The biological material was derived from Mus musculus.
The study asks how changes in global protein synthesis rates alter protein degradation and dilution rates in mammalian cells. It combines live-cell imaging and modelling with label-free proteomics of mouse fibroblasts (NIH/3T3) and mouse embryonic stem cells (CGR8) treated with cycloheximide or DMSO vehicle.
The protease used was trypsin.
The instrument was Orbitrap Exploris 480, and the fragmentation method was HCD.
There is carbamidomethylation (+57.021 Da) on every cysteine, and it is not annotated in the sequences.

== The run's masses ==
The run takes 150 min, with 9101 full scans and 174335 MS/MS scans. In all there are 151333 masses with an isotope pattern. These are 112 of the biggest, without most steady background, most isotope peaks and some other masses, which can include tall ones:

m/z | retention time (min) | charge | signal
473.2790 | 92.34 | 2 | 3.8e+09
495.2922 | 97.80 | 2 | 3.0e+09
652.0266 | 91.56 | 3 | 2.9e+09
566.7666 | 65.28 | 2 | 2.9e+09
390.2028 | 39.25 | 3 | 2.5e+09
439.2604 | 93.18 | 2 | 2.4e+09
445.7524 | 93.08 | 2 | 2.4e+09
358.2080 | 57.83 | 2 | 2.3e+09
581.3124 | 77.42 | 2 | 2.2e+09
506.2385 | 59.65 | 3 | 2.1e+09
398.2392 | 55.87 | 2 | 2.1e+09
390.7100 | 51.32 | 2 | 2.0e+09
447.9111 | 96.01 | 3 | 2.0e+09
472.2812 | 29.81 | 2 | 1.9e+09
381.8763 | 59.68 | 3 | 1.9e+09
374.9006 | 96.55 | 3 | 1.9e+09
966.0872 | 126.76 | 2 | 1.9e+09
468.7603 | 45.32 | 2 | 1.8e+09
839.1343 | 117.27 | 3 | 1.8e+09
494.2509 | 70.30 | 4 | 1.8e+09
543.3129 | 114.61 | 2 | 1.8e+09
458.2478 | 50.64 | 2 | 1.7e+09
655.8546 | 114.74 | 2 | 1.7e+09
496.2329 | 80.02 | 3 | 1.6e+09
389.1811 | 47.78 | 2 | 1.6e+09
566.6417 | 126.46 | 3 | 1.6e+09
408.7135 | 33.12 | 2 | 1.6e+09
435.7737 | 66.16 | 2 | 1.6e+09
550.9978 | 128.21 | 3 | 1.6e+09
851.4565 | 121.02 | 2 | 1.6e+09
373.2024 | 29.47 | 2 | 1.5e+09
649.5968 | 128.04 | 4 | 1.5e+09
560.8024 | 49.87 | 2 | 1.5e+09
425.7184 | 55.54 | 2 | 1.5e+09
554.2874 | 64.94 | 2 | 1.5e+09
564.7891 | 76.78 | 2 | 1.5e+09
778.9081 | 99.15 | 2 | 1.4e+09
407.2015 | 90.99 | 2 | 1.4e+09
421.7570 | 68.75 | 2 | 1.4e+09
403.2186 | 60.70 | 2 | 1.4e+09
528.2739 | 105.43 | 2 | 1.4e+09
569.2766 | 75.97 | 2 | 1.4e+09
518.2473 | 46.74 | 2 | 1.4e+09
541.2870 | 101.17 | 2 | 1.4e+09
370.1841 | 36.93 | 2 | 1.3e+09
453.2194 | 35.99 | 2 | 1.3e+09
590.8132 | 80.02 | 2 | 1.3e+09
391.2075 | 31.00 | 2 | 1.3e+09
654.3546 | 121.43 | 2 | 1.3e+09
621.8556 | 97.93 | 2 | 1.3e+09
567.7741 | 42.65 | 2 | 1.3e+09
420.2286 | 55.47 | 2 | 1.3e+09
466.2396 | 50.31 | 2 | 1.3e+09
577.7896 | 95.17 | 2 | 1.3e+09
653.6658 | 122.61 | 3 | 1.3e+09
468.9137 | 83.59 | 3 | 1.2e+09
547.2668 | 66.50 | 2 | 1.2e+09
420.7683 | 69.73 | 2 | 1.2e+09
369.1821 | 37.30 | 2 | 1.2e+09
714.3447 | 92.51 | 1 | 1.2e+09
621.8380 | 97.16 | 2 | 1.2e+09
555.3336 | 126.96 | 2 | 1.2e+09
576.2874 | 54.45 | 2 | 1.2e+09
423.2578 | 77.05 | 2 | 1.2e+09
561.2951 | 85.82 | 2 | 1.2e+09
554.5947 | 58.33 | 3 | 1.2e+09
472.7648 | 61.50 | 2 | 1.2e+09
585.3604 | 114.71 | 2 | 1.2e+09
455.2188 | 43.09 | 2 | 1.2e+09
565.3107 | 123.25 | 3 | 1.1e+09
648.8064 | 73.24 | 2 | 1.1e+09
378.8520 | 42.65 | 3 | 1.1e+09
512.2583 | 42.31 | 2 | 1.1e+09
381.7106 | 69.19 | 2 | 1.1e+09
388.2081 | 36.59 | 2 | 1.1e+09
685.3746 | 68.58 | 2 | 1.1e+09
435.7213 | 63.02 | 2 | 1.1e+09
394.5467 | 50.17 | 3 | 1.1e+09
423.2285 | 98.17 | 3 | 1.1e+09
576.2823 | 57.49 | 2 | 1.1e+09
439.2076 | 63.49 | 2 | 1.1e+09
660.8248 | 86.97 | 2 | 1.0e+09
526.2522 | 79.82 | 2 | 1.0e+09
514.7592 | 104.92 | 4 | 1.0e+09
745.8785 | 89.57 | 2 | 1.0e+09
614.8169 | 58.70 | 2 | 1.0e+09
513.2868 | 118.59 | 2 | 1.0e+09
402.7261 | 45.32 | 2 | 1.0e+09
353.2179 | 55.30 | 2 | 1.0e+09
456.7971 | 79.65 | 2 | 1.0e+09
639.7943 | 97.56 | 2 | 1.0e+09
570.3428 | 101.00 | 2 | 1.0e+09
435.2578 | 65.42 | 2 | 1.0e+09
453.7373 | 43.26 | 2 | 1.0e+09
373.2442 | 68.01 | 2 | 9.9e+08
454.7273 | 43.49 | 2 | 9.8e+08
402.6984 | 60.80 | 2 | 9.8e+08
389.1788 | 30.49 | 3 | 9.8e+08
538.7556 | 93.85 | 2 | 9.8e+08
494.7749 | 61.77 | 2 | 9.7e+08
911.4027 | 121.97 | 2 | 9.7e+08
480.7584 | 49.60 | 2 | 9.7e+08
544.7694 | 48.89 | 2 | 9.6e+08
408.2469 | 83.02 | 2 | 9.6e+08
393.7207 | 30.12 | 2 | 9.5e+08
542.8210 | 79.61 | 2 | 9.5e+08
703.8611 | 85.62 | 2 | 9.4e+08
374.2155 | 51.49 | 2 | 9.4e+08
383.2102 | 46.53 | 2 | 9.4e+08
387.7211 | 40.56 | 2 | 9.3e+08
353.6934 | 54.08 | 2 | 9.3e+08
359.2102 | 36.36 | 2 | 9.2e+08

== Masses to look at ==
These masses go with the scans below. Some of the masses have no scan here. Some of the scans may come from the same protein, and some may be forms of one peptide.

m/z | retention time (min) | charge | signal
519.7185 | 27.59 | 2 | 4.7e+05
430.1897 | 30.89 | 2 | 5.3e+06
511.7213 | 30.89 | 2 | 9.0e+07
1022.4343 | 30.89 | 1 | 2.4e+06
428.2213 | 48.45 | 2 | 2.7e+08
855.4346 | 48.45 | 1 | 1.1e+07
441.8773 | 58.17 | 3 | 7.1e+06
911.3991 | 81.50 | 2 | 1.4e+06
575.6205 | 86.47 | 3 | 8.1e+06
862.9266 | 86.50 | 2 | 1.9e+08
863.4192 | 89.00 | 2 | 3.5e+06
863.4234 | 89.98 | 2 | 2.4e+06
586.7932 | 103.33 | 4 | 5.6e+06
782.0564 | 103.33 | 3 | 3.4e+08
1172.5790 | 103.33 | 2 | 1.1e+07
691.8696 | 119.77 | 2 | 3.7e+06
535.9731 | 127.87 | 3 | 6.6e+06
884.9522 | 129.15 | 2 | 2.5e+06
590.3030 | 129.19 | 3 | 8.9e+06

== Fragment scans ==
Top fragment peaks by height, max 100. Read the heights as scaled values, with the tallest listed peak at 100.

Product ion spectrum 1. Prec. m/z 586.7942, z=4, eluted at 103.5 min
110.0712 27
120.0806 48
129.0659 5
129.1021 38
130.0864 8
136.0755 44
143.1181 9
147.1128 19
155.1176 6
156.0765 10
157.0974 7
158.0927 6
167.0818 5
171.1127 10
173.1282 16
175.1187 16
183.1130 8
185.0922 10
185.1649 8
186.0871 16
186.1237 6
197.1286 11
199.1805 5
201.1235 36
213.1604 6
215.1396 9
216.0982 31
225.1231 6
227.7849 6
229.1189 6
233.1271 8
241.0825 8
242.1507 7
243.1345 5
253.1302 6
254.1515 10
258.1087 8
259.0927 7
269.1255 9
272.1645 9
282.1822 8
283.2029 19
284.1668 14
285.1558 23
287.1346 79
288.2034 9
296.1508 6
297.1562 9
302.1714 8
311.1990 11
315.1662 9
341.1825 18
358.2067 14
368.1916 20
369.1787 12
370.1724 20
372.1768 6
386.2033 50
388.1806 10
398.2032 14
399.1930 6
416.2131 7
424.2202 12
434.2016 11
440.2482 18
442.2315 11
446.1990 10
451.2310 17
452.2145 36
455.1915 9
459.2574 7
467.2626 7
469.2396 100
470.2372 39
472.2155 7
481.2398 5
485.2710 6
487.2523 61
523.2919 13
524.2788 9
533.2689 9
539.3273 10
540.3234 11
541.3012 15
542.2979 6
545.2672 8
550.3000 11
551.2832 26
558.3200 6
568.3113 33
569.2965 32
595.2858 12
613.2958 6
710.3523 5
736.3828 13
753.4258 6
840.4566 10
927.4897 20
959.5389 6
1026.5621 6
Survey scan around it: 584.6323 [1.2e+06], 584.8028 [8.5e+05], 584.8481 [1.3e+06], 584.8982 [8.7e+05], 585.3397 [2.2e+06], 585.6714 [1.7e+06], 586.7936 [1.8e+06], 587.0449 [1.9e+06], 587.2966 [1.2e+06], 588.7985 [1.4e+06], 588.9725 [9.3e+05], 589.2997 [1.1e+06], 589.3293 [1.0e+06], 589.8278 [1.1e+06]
Peaks accounted for: 110.0712 = immonium H, 120.0806 = immonium F, 129.1021 = y1-H2O, 130.0864 = y1-NH3, 136.0755 = immonium Y, 147.1128 = y1, 269.1255 = b4, 284.1668 = y2, 539.3273 = y5, 595.2858 = b8-H2O, 613.2958 = b8, 710.3523 = b9, 736.3828 = y14^2, 753.4258 = y7, 840.4566 = y8, 927.4897 = y9, 1026.5621 = y10
Possible identities:
  GGPGSAVSPYPSFNVSSDVAALHK, probability 0.90

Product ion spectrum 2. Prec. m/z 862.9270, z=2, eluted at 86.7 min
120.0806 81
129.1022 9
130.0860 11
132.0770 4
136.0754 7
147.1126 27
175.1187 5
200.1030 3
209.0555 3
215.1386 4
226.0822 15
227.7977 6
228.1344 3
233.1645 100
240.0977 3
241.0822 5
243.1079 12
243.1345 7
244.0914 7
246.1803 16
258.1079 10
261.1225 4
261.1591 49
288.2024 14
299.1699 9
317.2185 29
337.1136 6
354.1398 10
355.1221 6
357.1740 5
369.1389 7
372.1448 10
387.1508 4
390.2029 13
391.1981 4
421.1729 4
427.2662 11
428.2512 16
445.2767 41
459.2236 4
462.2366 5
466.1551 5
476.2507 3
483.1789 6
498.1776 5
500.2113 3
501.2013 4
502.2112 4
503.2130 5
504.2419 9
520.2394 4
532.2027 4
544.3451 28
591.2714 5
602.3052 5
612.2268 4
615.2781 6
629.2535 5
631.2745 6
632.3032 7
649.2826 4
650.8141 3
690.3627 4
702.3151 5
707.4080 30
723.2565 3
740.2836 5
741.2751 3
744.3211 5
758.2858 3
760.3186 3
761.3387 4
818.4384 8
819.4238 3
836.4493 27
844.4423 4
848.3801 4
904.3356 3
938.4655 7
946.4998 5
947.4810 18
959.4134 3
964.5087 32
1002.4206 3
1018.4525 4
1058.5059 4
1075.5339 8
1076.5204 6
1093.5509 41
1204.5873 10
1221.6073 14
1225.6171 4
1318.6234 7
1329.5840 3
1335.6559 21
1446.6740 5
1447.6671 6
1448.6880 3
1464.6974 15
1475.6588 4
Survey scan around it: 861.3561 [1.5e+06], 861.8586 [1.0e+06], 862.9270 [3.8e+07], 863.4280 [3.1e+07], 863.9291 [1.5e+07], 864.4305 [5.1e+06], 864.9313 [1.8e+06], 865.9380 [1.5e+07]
Peaks accounted for: 120.0806 = immonium F, 129.1022 = y1-H2O, 130.0860 = y1-NH3, 136.0754 = immonium Y, 147.1126 = y1, 200.1030 = internal QA, 215.1386 = internal LE-CO, 226.0822 = internal EN-H2O, 228.1344 = internal VQ, 233.1645 = a2, 240.0977 = internal QE-H2O, 243.1079 = internal NQ, 243.1345 = internal LE, 244.0914 = internal EN, 246.1803 = y2, 258.1079 = internal QE, 261.1591 = b2, 299.1699 = internal VQA, 317.2185 = y3, 357.1740 = internal LEN, 369.1389 = internal EQE-H2O, 387.1508 = internal EQE, 390.2029 = b3, 391.1981 = internal YVQ, 421.1729 = internal QEY, 427.2662 = y4-H2O, 428.2512 = y4-NH3, 445.2767 = y4, 462.2366 = internal YVQA, 476.2507 = a4, 500.2113 = internal NQEQ, 504.2419 = b4, 520.2394 = internal QEYV, 544.3451 = y5, 602.3052 = y10-H2O^2, 615.2781 = b5-NH3, 632.3032 = b5, 707.4080 = y6, 744.3211 = b6-NH3, 761.3387 = b6, 818.4384 = y7-H2O, 819.4238 = y7-NH3, 836.4493 = y7, 946.4998 = y8-H2O, 947.4810 = y8-NH3, 964.5087 = y8, 1018.4525 = b8, 1075.5339 = y9-H2O, 1076.5204 = y9-NH3, 1093.5509 = y9, 1204.5873 = y10-NH3, 1221.6073 = y10, 1318.6234 = y11-NH3, 1335.6559 = y11, 1446.6740 = y12-H2O, 1447.6671 = y12-NH3, 1464.6974 = y12
Possible identities:
  FLENQEQEYVQAVK, probability 0.99

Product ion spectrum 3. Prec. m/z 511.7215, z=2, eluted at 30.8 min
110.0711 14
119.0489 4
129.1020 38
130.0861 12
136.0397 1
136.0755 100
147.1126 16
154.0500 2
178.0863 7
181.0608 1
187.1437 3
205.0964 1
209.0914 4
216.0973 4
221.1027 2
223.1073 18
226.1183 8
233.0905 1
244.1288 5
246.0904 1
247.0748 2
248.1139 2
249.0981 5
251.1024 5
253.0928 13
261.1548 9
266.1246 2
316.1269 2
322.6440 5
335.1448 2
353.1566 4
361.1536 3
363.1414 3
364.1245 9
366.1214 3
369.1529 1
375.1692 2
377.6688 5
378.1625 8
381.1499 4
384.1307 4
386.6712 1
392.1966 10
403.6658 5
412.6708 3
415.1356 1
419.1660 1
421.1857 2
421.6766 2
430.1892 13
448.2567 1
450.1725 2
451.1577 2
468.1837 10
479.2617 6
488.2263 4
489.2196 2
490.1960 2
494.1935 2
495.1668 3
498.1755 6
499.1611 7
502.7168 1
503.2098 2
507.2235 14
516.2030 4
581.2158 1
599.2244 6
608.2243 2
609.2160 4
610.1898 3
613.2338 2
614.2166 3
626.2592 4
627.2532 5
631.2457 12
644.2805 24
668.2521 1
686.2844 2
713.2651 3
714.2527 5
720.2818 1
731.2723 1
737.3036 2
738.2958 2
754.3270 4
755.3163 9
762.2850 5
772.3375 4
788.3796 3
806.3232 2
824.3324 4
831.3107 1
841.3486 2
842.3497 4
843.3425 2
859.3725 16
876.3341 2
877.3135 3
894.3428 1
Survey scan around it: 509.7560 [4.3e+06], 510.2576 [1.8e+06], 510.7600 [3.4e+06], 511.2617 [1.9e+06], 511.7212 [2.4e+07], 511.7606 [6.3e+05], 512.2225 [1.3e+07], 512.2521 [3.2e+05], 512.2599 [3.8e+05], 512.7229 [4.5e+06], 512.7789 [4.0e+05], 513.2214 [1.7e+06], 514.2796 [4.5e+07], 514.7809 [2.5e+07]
Peaks accounted for: 110.0711 = immonium H, 129.1020 = y1-H2O, 130.0861 = y1-NH3, 136.0755 = immonium Y, 147.1126 = y1, 216.0973 = internal SQ, 223.1073 = a2, 233.0905 = b2-H2O, 244.1288 = y2-NH3, 246.0904 = internal MN, 247.0748 = internal DM, 251.1024 = b2, 253.0928 = internal HD, 261.1548 = y2, 266.1246 = internal QH, 316.1269 = b5^2, 322.6440 = y5^2, 335.1448 = internal SQH-H2O, 353.1566 = internal SQH, 361.1536 = b3-H2O, 375.1692 = y3-NH3, 377.6688 = y6-H2O^2, 378.1625 = y6-NH3^2, 381.1499 = internal QHD, 384.1307 = internal HDM, 386.6712 = y6^2, 392.1966 = y3, 421.1857 = y7-H2O^2, 421.6766 = y7-NH3^2, 430.1892 = y7^2, 468.1837 = internal SQHD, 490.1960 = y4-NH3, 498.1755 = internal HDMN, 502.7168 = precursor-H2O^2, 503.2098 = precursor-NH3^2, 507.2235 = y4, 613.2338 = b5-H2O, 614.2166 = b5-NH3, 627.2532 = y5-NH3, 631.2457 = b5, 644.2805 = y5, 754.3270 = y6-H2O, 755.3163 = y6-NH3, 762.2850 = b6, 772.3375 = y6, 842.3497 = y7-NH3, 859.3725 = y7, 876.3341 = b7
Possible identities:
  YSQHDMNK, probability 0.99

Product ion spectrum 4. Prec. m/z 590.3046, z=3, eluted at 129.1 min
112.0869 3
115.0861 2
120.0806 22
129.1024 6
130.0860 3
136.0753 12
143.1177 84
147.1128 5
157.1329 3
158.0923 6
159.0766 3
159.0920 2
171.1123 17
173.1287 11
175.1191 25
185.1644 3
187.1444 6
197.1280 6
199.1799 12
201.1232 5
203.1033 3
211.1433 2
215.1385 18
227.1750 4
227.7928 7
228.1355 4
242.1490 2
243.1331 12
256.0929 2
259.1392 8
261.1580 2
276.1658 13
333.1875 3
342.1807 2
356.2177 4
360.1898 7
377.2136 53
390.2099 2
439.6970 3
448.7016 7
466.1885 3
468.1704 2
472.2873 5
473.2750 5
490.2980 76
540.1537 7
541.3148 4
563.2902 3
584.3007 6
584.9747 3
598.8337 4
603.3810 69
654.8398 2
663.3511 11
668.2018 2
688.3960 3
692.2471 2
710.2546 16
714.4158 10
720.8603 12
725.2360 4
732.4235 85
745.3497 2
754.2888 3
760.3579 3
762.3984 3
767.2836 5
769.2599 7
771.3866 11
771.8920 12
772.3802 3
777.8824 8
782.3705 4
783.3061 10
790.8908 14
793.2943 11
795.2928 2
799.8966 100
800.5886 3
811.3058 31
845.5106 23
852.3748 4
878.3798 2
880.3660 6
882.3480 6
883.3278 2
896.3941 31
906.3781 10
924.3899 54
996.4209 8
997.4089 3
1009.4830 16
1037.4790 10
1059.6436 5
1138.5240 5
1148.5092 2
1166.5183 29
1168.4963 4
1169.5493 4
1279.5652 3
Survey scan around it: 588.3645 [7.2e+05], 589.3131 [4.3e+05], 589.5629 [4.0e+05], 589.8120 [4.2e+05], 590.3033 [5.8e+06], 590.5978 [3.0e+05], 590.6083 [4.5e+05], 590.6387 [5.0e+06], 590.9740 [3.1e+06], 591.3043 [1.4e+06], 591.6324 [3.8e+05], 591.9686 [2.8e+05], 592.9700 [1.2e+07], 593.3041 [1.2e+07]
Peaks accounted for: 112.0869 = immonium R-NH3, 143.1177 = a2, 158.0923 = y1-NH3, 159.0766 = internal GT, 171.1123 = b2, 175.1191 = y1, 187.1444 = internal TL-CO, 197.1280 = internal TL-H2O, 199.1799 = internal LI-CO, 203.1033 = internal TT, 215.1385 = internal TL, 227.1750 = internal LI, 228.1355 = b3, 243.1331 = internal IE, 259.1392 = y2-NH3, 276.1658 = y2, 356.2177 = internal LIE, 360.1898 = y3-NH3, 377.2136 = y3, 472.2873 = y4-H2O, 473.2750 = y4-NH3, 490.2980 = y4, 584.3007 = precursor-H2O^3, 598.8337 = y10^2, 603.3810 = y5, 654.8398 = y11-NH3^2, 663.3511 = y11^2, 692.2471 = b7-H2O, 710.2546 = b7, 714.4158 = y6-H2O, 720.8603 = y12^2, 732.4235 = y6, 771.3866 = y13^2, 771.8920 = y13^2 iso1, 790.8908 = y14-H2O^2, 793.2943 = b8-H2O, 799.8966 = y14^2, 811.3058 = b8, 845.5106 = y7, 896.3941 = a9, 906.3781 = b9-H2O, 924.3899 = b9, 1009.4830 = a10, 1037.4790 = b10, 1059.6436 = y9, 1138.5240 = a11, 1148.5092 = b11-H2O, 1166.5183 = b11
Possible identities:
  GLGTDEDTLIEILTTR + a sodium ion in place of a proton (+21.982 Da) (site open), probability 0.90

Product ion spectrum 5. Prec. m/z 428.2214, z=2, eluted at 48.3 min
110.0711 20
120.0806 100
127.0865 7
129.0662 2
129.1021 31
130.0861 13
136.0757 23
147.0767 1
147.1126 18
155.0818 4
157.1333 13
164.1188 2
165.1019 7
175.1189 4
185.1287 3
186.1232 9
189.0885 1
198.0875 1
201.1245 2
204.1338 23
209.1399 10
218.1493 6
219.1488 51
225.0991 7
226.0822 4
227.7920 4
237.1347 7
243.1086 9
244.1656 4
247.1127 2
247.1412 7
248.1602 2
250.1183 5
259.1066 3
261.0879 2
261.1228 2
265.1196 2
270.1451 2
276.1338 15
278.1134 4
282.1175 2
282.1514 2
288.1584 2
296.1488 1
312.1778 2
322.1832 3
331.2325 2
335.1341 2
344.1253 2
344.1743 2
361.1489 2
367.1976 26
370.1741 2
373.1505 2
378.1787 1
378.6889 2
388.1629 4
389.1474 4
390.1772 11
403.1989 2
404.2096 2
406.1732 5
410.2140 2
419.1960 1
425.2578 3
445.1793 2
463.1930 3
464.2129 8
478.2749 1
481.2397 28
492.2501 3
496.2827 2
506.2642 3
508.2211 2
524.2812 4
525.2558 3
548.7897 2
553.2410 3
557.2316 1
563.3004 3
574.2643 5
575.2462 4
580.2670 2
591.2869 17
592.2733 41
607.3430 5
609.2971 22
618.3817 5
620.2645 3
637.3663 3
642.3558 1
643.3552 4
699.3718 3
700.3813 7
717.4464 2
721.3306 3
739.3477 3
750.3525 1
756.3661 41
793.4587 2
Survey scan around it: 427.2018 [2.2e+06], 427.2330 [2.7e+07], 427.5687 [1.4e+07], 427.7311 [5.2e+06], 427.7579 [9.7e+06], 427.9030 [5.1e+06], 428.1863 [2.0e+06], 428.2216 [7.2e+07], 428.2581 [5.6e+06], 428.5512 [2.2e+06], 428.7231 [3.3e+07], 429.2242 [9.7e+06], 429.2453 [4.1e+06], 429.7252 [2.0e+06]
Peaks accounted for: 120.0806 = immonium F, 129.1021 = y1-H2O, 130.0861 = y1-NH3, 136.0757 = immonium Y, 147.1126 = y1, 186.1232 = y2-H2O, 204.1338 = y2, 219.1488 = a2, 243.1086 = internal QN, 247.1412 = b2, 250.1183 = internal NY-CO, 276.1338 = internal FQ, 278.1134 = internal NY, 335.1341 = internal NYG, 367.1976 = y3, 370.1741 = y6-NH3^2, 378.6889 = y6^2, 390.1772 = internal FQN, 406.1732 = internal QNY, 463.1930 = internal QNYG, 464.2129 = y4-NH3, 481.2397 = y4, 553.2410 = internal FQNY, 592.2733 = y5-NH3, 609.2971 = y5, 756.3661 = y6
Possible identities:
  VFQNYGK, probability 0.99

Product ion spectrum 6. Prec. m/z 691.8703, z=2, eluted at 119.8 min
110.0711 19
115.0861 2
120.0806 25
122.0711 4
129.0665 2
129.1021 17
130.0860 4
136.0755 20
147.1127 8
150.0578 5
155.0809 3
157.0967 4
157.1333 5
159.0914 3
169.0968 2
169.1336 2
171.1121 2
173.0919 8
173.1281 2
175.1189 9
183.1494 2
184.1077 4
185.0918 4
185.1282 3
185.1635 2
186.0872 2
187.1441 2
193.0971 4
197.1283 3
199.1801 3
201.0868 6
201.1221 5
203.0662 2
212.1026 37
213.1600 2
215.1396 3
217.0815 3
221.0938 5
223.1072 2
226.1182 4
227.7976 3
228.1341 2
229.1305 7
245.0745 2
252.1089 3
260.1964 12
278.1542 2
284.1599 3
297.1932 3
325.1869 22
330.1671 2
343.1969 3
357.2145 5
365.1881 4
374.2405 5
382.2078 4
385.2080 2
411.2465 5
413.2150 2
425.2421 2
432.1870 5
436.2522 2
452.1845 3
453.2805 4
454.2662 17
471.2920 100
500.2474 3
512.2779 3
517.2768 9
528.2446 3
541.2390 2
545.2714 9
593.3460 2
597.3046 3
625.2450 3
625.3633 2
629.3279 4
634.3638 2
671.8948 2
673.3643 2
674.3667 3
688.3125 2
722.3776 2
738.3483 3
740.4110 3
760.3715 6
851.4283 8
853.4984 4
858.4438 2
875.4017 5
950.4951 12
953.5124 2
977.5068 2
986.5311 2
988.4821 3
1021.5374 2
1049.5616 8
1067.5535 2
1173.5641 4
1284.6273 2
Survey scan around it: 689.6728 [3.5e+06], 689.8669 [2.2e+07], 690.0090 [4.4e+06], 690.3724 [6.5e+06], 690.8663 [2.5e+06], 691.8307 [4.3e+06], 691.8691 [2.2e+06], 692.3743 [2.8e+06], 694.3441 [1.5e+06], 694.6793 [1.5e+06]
Peaks accounted for: 110.0711 = immonium H, 150.0578 = y1, 157.1333 = a2, 185.1282 = b2, 221.0938 = y2, 325.1869 = b4-H2O, 343.1969 = b4, 593.3460 = b6, 722.3776 = b7, 851.4283 = b8, 950.4951 = b9, 1049.5616 = b10
Possible identities:
  ALTGHLEEVVLAM, probability 0.90

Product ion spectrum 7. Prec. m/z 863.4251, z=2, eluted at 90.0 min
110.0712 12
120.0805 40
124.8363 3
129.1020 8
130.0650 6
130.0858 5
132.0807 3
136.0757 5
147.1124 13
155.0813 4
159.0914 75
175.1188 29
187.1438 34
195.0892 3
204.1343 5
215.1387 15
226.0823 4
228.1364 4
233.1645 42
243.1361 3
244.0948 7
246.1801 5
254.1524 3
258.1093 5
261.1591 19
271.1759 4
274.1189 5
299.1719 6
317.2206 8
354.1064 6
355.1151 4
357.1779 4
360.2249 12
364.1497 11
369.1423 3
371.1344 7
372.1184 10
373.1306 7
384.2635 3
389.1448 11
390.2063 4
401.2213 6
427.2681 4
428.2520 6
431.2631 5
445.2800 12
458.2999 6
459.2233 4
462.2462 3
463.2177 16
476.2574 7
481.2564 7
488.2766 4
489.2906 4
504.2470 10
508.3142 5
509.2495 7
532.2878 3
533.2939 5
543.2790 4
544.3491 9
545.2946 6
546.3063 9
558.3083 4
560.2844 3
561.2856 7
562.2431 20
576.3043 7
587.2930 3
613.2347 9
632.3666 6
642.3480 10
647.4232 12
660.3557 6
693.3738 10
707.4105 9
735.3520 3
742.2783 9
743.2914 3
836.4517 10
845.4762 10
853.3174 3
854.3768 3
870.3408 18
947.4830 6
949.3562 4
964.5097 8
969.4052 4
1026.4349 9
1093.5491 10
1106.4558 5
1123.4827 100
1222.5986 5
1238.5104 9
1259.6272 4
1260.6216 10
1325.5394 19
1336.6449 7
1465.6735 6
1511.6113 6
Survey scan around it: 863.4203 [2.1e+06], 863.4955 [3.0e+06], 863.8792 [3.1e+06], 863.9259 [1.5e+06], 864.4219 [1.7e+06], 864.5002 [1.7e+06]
Relative to scan 2, this peptide measures about 1.00 Da heavier. Recurring here: scan 2's y2, y3, y4, y5, y6, y7, y8 and y9. Moved by the same mass: scan 2's y10 to 1222.5986, y11 to 1336.6449, y12 to 1465.6735.
Peaks accounted for: 120.0805 = immonium F, 129.1020 = y1-H2O, 130.0858 = y1-NH3, 136.0757 = immonium Y, 147.1124 = y1, 233.1645 = a2, 246.1801 = y2, 261.1591 = b2, 299.1719 = internal VQA, 317.2206 = y3, 357.1779 = internal LEN, 390.2063 = b3, 427.2681 = y4-H2O, 428.2520 = y4-NH3, 445.2800 = y4, 504.2470 = b4, 544.3491 = y5, 707.4105 = y6, 836.4517 = y7, 947.4830 = y8-NH3, 964.5097 = y8, 1093.5491 = y9, 1222.5986 = y10, 1336.6449 = y11, 1465.6735 = y12
Possible identities:
  FLENQ(+0.98)EQEYVQAVK, probability 0.98

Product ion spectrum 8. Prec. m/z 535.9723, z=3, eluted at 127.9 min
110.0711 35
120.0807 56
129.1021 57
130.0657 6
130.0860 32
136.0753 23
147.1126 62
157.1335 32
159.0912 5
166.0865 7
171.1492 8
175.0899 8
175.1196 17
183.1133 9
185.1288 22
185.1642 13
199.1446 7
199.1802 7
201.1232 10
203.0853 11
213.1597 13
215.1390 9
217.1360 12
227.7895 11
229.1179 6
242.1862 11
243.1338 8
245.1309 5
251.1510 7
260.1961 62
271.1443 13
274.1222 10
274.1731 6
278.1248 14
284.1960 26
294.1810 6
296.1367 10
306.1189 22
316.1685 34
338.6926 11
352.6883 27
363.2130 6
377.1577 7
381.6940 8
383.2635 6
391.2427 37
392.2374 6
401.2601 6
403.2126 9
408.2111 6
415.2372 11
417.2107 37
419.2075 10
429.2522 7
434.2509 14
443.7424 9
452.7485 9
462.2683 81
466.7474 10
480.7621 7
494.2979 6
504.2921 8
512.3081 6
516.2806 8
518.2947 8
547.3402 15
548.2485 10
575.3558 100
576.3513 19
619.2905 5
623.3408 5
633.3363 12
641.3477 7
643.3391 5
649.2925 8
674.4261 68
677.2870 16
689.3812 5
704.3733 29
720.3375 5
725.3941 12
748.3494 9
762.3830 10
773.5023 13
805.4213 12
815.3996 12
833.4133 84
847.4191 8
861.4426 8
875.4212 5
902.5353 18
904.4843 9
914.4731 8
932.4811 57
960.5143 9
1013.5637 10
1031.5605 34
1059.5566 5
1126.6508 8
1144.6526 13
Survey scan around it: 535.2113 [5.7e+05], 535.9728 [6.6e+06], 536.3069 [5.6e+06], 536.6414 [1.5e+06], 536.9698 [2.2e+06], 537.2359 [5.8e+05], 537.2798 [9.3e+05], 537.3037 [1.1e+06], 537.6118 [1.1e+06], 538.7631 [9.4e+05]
Peaks accounted for: 110.0711 = immonium H, 129.1021 = y1-H2O, 130.0860 = y1-NH3, 147.1126 = y1, 157.1335 = a2, 171.1492 = internal VV-CO, 175.0899 = internal AM-CO, 185.1288 = b2, 185.1642 = internal VL-CO, 199.1446 = internal VV, 201.1232 = internal EV-CO, 203.0853 = internal AM, 213.1597 = internal VL, 215.1390 = internal LT, 217.1360 = internal ML-CO, 229.1179 = internal EV, 242.1862 = y2-H2O, 245.1309 = internal ML, 251.1510 = internal HL, 260.1961 = y2, 278.1248 = internal TGH-H2O, 284.1960 = internal VLA, 296.1367 = internal TGH, 316.1685 = internal LAM, 352.6883 = b7^2, 383.2635 = internal VVLA, 391.2427 = y3, 408.2111 = b8-H2O^2, 415.2372 = internal VLAM, 417.2107 = b8^2, 429.2522 = internal LAML, 462.2683 = y4, 466.7474 = b9^2, 516.2806 = b10^2, 575.3558 = y5, 674.4261 = y6, 704.3733 = b7, 773.5023 = y7, 805.4213 = a8, 815.3996 = b8-H2O, 833.4133 = b8, 902.5353 = y8, 904.4843 = a9, 914.4731 = b9-H2O, 932.4811 = b9, 1013.5637 = y9, 1031.5605 = b10, 1126.6508 = y10, 1144.6526 = b11
Possible identities:
  ALTGHLE(-18.01)EVVLAMLK, probability 0.50
  ALT(-18.01)GHLEEVVLAMLK, probability 0.40

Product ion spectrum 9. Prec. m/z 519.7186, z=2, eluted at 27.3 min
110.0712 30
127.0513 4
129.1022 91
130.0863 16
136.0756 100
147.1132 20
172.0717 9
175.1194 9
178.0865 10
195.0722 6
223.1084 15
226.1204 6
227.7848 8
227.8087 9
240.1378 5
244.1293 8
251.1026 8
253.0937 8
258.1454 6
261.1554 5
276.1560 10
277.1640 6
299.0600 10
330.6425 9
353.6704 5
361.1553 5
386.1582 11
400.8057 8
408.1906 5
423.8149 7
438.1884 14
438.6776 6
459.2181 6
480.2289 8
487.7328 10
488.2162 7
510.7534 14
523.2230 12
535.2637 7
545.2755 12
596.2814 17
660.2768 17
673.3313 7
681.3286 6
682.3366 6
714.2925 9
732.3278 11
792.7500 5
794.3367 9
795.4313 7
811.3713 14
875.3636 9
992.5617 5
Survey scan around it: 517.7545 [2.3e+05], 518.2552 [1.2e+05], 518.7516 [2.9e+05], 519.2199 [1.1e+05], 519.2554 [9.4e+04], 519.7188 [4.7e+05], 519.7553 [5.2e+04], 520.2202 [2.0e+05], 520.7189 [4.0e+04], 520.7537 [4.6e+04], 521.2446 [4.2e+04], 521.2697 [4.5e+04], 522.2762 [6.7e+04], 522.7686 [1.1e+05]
Relative to scan 3, the neutral mass is about 15.99 Da heavier. Shared peaks include that scan's b2, y1 and y2. Shifted by that mass, divided by the ion's charge: scan 3's y3 to 408.1906, y4 to 523.2230, y5 to 660.2768, y5^2 to 330.6425, y7 to 875.3636.
Peaks accounted for: 110.0712 = immonium H, 129.1022 = y1-H2O, 130.0863 = y1-NH3, 136.0756 = immonium Y, 147.1132 = y1, 223.1084 = a2, 244.1293 = y2-NH3, 251.1026 = b2, 253.0937 = internal HD, 261.1554 = y2, 330.6425 = y5^2, 386.1582 = y6-NH3^2, 408.1906 = y3, 438.1884 = y7^2, 459.2181 = y4-CH4SO, 523.2230 = y4, 596.2814 = y5-CH4SO, 660.2768 = y5, 811.3713 = y7-CH4SO, 875.3636 = y7
Possible identities:
  YSQHDM(+15.99)NK, probability 0.99

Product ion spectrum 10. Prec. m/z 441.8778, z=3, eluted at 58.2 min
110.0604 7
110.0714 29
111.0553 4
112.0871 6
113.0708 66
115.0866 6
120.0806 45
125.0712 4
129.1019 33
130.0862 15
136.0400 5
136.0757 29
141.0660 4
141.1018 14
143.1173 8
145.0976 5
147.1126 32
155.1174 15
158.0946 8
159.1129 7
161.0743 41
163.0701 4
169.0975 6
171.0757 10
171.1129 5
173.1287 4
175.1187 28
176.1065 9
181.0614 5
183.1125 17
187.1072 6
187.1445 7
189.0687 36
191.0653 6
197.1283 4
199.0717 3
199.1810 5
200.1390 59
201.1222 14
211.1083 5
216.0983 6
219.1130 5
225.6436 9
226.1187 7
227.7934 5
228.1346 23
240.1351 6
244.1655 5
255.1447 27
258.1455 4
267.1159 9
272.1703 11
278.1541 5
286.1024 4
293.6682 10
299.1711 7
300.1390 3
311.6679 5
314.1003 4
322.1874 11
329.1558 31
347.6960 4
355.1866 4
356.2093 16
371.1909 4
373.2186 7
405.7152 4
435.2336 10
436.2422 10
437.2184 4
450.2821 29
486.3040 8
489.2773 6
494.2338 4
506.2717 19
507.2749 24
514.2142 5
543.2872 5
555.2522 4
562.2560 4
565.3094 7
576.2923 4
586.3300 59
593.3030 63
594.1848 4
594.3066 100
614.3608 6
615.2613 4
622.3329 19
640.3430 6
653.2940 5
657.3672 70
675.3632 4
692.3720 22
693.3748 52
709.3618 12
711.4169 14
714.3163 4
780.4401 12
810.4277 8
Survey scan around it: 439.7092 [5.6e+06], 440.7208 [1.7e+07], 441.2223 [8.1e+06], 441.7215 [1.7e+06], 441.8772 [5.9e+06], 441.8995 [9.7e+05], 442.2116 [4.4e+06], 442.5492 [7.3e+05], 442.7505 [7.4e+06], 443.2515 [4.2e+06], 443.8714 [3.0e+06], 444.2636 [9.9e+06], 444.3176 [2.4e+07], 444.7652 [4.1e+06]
Peaks accounted for: 112.0871 = immonium R-NH3, 120.0806 = immonium F, 129.1019 = y1-H2O, 130.0862 = y1-NH3, 147.1126 = y1, 183.1125 = a2, 211.1083 = b2, 225.6436 = y3^2, 311.6679 = y5^2, 355.1866 = y6^2, 450.2821 = y3, 514.2142 = b5, 565.3094 = y4, 615.2613 = b6, 622.3329 = y5, 709.3618 = y6
Possible identities:
  D(-18.01)ITSDTSGDFRK, probability 0.30
  something unlisted, probability 0.70

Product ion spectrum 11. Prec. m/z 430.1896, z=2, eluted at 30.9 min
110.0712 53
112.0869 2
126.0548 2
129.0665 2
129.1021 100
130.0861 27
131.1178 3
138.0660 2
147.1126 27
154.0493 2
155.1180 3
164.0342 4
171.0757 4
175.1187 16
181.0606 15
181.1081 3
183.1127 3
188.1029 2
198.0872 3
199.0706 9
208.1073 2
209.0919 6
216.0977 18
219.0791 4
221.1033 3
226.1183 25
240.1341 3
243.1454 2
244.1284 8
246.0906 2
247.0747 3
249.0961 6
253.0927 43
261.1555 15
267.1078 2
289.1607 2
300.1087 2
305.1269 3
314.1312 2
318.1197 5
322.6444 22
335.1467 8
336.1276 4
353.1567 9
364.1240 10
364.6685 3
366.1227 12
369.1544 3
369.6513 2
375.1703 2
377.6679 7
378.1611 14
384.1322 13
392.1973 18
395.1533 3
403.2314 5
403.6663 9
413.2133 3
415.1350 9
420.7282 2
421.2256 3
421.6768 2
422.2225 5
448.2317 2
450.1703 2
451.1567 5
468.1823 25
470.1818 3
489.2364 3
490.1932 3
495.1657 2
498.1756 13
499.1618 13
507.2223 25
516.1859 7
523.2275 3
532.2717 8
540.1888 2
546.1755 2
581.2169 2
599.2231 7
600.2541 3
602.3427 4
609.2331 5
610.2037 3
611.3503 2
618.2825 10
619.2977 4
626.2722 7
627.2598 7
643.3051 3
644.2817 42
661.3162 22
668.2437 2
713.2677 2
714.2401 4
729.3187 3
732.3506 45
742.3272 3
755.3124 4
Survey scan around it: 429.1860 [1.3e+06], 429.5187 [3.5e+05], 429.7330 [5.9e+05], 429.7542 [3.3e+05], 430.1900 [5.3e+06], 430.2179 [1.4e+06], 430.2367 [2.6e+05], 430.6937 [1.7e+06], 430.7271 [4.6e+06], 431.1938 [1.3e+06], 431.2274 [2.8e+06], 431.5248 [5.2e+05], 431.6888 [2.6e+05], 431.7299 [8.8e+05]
Relative to scan 3, this peptide measures about 163.06 Da lighter. The two peak together, so the shorter may have broken off the longer in the ion source. Shared peaks include that scan's y1, y2, y3, y4, y5 and y5^2. Moved by the same mass: that scan's b5 to 468.1823 (b4 here), b6 to 599.2231 (b5 here), b7 to 713.2677 (b6 here).
Peaks accounted for: 110.0712 = immonium H, 129.1021 = y1-H2O, 130.0861 = y1-NH3, 147.1126 = y1, 188.1029 = a2, 198.0872 = b2-H2O, 199.0706 = b2-NH3, 216.0977 = b2, 219.0791 = internal DM-CO, 243.1454 = y2-H2O, 244.1284 = y2-NH3, 246.0906 = internal MN, 247.0747 = internal DM, 253.0927 = internal HD, 261.1555 = y2, 314.1312 = y5-NH3^2, 322.6444 = y5^2, 335.1467 = b3-H2O, 336.1276 = b3-NH3, 353.1567 = b3, 375.1703 = y3-NH3, 377.6679 = y6-H2O^2, 378.1611 = y6-NH3^2, 384.1322 = internal HDM, 392.1973 = y3, 421.6768 = precursor-NH3^2, 450.1703 = b4-H2O, 451.1567 = b4-NH3, 468.1823 = b4, 490.1932 = y4-NH3, 498.1756 = internal HDMN, 507.2223 = y4, 581.2169 = b5-H2O, 599.2231 = b5, 626.2722 = y5-H2O, 627.2598 = y5-NH3, 644.2817 = y5, 713.2677 = b6, 755.3124 = y6-NH3
Possible identities:
  SQHDMNK, probability 0.99

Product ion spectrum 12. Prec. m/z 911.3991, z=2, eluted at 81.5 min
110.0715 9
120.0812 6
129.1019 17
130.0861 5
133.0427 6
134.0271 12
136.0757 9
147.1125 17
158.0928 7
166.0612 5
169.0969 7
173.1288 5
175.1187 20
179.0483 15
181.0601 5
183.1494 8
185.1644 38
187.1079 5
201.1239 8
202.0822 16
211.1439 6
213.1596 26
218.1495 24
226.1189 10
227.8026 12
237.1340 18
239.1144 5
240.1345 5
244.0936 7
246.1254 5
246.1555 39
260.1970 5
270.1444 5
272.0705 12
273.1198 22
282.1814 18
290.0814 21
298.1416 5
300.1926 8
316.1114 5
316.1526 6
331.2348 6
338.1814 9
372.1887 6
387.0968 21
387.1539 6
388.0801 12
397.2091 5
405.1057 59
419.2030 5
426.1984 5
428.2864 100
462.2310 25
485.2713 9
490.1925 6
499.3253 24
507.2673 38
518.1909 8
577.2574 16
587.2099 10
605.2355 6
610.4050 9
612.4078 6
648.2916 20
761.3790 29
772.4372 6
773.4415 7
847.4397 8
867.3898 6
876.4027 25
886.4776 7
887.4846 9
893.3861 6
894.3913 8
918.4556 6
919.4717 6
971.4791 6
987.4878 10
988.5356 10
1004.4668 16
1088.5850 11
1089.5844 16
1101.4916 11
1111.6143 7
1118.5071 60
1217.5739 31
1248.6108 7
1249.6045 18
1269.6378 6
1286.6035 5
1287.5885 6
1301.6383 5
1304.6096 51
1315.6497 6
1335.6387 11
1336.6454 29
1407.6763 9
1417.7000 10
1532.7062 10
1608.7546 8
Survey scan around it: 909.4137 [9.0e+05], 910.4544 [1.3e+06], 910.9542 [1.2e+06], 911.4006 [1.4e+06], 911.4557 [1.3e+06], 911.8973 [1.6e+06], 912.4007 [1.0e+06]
Peaks accounted for: 133.0427 = a1, 158.0928 = y1-NH3, 175.1187 = y1, 246.1555 = y2, 272.0705 = b2-H2O, 282.1814 = internal LSV-H2O, 290.0814 = b2, 298.1416 = internal DLS-H2O, 300.1926 = internal LSV, 316.1526 = internal DLS, 387.0968 = b3-H2O, 388.0801 = b3-NH3, 405.1057 = b3, 462.2310 = y4, 490.1925 = a4, 518.1909 = b4, 577.2574 = y5, 587.2099 = b5-H2O, 648.2916 = y6, 761.3790 = y7, 876.4027 = y8, 1004.4668 = y9, 1101.4916 = y10-NH3, 1118.5071 = y10, 1217.5739 = y11, 1286.6035 = y12-H2O, 1287.5885 = y12-NH3, 1304.6096 = y12, 1417.7000 = y13, 1532.7062 = y14
Possible identities:
  CQ(+0.98)DLSVNQDLADTDAR, probability 0.99

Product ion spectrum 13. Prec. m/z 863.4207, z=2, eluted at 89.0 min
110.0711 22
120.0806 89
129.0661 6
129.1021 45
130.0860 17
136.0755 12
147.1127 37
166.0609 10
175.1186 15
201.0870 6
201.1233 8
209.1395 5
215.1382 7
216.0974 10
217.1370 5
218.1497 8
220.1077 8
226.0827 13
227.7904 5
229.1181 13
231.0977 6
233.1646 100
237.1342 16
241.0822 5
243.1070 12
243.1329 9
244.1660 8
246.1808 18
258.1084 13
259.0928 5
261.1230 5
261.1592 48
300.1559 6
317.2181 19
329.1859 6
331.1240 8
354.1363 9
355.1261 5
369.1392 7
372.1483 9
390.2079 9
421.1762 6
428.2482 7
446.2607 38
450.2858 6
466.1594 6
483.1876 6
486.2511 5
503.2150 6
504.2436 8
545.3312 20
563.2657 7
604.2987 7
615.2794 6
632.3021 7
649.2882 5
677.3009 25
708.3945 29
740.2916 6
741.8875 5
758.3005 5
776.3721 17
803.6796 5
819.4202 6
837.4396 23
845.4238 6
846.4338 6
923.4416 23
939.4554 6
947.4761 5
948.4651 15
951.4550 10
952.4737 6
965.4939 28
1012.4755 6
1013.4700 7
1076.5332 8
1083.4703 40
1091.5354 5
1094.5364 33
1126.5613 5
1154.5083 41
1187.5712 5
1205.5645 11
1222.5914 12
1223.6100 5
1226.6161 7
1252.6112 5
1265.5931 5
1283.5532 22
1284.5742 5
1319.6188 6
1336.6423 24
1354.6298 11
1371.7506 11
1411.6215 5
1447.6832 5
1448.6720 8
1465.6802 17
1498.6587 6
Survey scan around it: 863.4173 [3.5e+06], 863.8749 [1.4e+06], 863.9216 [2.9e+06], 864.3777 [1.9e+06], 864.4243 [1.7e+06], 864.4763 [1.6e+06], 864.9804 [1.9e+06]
The same precursor as scan 7. A modification may sit on another residue here, which would move the fragments between the two sites. Recurring here: that scan's b3, b4, y1, y2, y3, y10, y11 and y12.
Peaks accounted for: 120.0806 = immonium F, 129.1021 = y1-H2O, 130.0860 = y1-NH3, 136.0755 = immonium Y, 147.1127 = y1, 201.0870 = internal Q(+0.98)A, 201.1233 = internal VQ(+0.98)-CO, 215.1382 = internal LE-CO, 229.1181 = internal VQ(+0.98), 233.1646 = a2, 243.1070 = internal NQ, 243.1329 = internal LE, 246.1808 = y2, 258.1084 = internal QE, 261.1592 = b2, 300.1559 = internal VQ(+0.98)A, 317.2181 = y3, 372.1483 = internal ENQ, 390.2079 = b3, 428.2482 = y4-H2O, 446.2607 = y4, 504.2436 = b4, 545.3312 = y5, 615.2794 = b5-NH3, 632.3021 = b5, 708.3945 = y6, 819.4202 = y7-H2O, 837.4396 = y7, 947.4761 = y8-H2O, 948.4651 = y8-NH3, 965.4939 = y8, 1076.5332 = y9-H2O, 1094.5364 = y9, 1205.5645 = y10-NH3, 1222.5914 = y10, 1319.6188 = y11-NH3, 1336.6423 = y11, 1447.6832 = y12-H2O, 1448.6720 = y12-NH3, 1465.6802 = y12
Possible identities:
  FLENQEQEYVQ(+0.98)AVK, probability 0.99

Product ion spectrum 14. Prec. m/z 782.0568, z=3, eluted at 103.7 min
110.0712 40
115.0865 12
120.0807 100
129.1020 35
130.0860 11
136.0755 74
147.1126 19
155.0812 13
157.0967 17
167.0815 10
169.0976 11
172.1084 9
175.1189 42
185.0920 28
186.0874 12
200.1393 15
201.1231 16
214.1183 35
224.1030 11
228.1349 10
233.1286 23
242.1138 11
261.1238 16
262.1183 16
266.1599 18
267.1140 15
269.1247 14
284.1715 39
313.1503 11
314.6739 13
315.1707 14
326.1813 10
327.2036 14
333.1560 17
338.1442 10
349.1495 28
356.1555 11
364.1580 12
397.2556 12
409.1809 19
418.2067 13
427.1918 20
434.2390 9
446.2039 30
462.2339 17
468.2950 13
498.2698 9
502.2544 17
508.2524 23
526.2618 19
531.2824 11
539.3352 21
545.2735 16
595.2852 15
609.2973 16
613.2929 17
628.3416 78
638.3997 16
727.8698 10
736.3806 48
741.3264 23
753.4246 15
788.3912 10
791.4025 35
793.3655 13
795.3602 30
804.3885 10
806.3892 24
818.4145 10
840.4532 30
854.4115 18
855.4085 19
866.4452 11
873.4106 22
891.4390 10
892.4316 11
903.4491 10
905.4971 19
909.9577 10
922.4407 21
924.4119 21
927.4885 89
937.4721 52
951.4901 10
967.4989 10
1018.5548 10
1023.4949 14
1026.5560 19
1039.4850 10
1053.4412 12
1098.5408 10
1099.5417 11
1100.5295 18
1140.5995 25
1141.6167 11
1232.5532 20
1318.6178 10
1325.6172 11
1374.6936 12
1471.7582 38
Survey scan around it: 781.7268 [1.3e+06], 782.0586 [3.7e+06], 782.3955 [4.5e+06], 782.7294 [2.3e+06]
The same neutral mass as scan 1, at another charge and at about the same time. The peaks in common include scan 1's y1, y2, y5, y7, y8, y9, y10 and y14^2.
Peaks accounted for: 110.0712 = immonium H, 120.0807 = immonium F, 129.1020 = y1-H2O, 130.0860 = y1-NH3, 136.0755 = immonium Y, 147.1126 = y1, 155.0812 = internal GP, 157.0967 = internal SP-CO, 167.0815 = internal SP-H2O, 185.0920 = internal SP, 214.1183 = internal NV, 224.1030 = internal PGS-H2O, 233.1286 = internal PY-CO, 242.1138 = internal PGS, 261.1238 = internal PY, 262.1183 = internal FN, 266.1599 = y2-H2O, 269.1247 = b4, 284.1715 = y2, 313.1503 = internal PGSA, 338.1442 = b5-H2O, 349.1495 = internal SFN, 356.1555 = b5, 397.2556 = y3, 409.1809 = b6-H2O, 427.1918 = b6, 446.2039 = internal PSFN, 468.2950 = y4, 498.2698 = a7, 508.2524 = b7-H2O, 526.2618 = b7, 539.3352 = y5, 545.2735 = internal PSFNV, 595.2852 = b8-H2O, 613.2929 = b8, 638.3997 = y6, 727.8698 = y14-NH3^2, 736.3806 = y14^2, 753.4246 = y7, 840.4532 = y8, 855.4085 = b10-H2O, 866.4452 = y16^2, 873.4106 = b10, 909.9577 = y17^2, 927.4885 = y9, 1026.5560 = y10, 1039.4850 = b12-H2O, 1099.5417 = b23^2, 1140.5995 = y11, 1318.6178 = b14, 1374.6936 = y13, 1471.7582 = y14
Possible identities:
  GGPGSAVSPYPSFNVSSDVAALHK, probability 0.99
Likely co-fragmented peptide: NAFMMLIHADQDR [z=2] - 175.1189 = y1, 186.0874 = b2, 333.1560 = b3, 418.2067 = y3, 741.3264 = y6, 854.4115 = y7, 967.4989 = y8, 1098.5408 = y9

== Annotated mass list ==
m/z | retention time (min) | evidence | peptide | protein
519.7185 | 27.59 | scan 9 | YSQHDM(+15.99)NK | Anxa1
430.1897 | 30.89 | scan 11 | SQHDMNK | Anxa1
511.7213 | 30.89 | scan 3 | YSQHDMNK | Anxa1
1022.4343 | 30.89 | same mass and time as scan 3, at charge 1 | YSQHDMNK | Anxa1
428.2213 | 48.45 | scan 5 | VFQNYGK | Anxa1
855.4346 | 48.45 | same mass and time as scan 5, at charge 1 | VFQNYGK | Anxa1
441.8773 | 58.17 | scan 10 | D(-18.01)ITSDTSGDFRK (only a guess) | Anxa1, if the peptide is right
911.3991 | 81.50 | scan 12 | CQ(+0.98)DLSVNQDLADTDAR | Anxa1
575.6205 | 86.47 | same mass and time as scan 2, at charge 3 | FLENQEQEYVQAVK | Anxa1
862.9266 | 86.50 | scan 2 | FLENQEQEYVQAVK | Anxa1
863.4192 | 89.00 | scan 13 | FLENQEQEYVQ(+0.98)AVK | Anxa1
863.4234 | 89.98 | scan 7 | FLENQ(+0.98)EQEYVQAVK | Anxa1
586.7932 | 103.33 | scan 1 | GGPGSAVSPYPSFNVSSDVAALHK | Anxa1
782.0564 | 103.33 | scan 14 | GGPGSAVSPYPSFNVSSDVAALHK | Anxa1
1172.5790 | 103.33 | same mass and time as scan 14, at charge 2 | GGPGSAVSPYPSFNVSSDVAALHK | Anxa1
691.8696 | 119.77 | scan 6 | ALTGHLEEVVLAM | Anxa1
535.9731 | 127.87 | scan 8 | ALTGHLE(-18.01)EVVLAMLK (site uncertain) | Anxa1
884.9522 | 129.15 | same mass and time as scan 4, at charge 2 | GLGTDEDTLIEILTTR plus a sodium ion in place of a proton (+21.982 Da), site not determined | Anxa1
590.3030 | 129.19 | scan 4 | GLGTDEDTLIEILTTR with a sodium ion in place of a proton (+21.982 Da); the site is not settled | Anxa1

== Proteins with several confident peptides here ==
- Scans 1, 2, 3, 4, 5, 6, 7, 8, 9, 11, 12, 13 and 14: 9 peptides of Annexin A1 (Anxa1, P10107). These scans cover residues 13-26, 30-53, 99-113, 129-144, 189-204 and 236-250 of its 346 residues. Scan 10 may belong here too.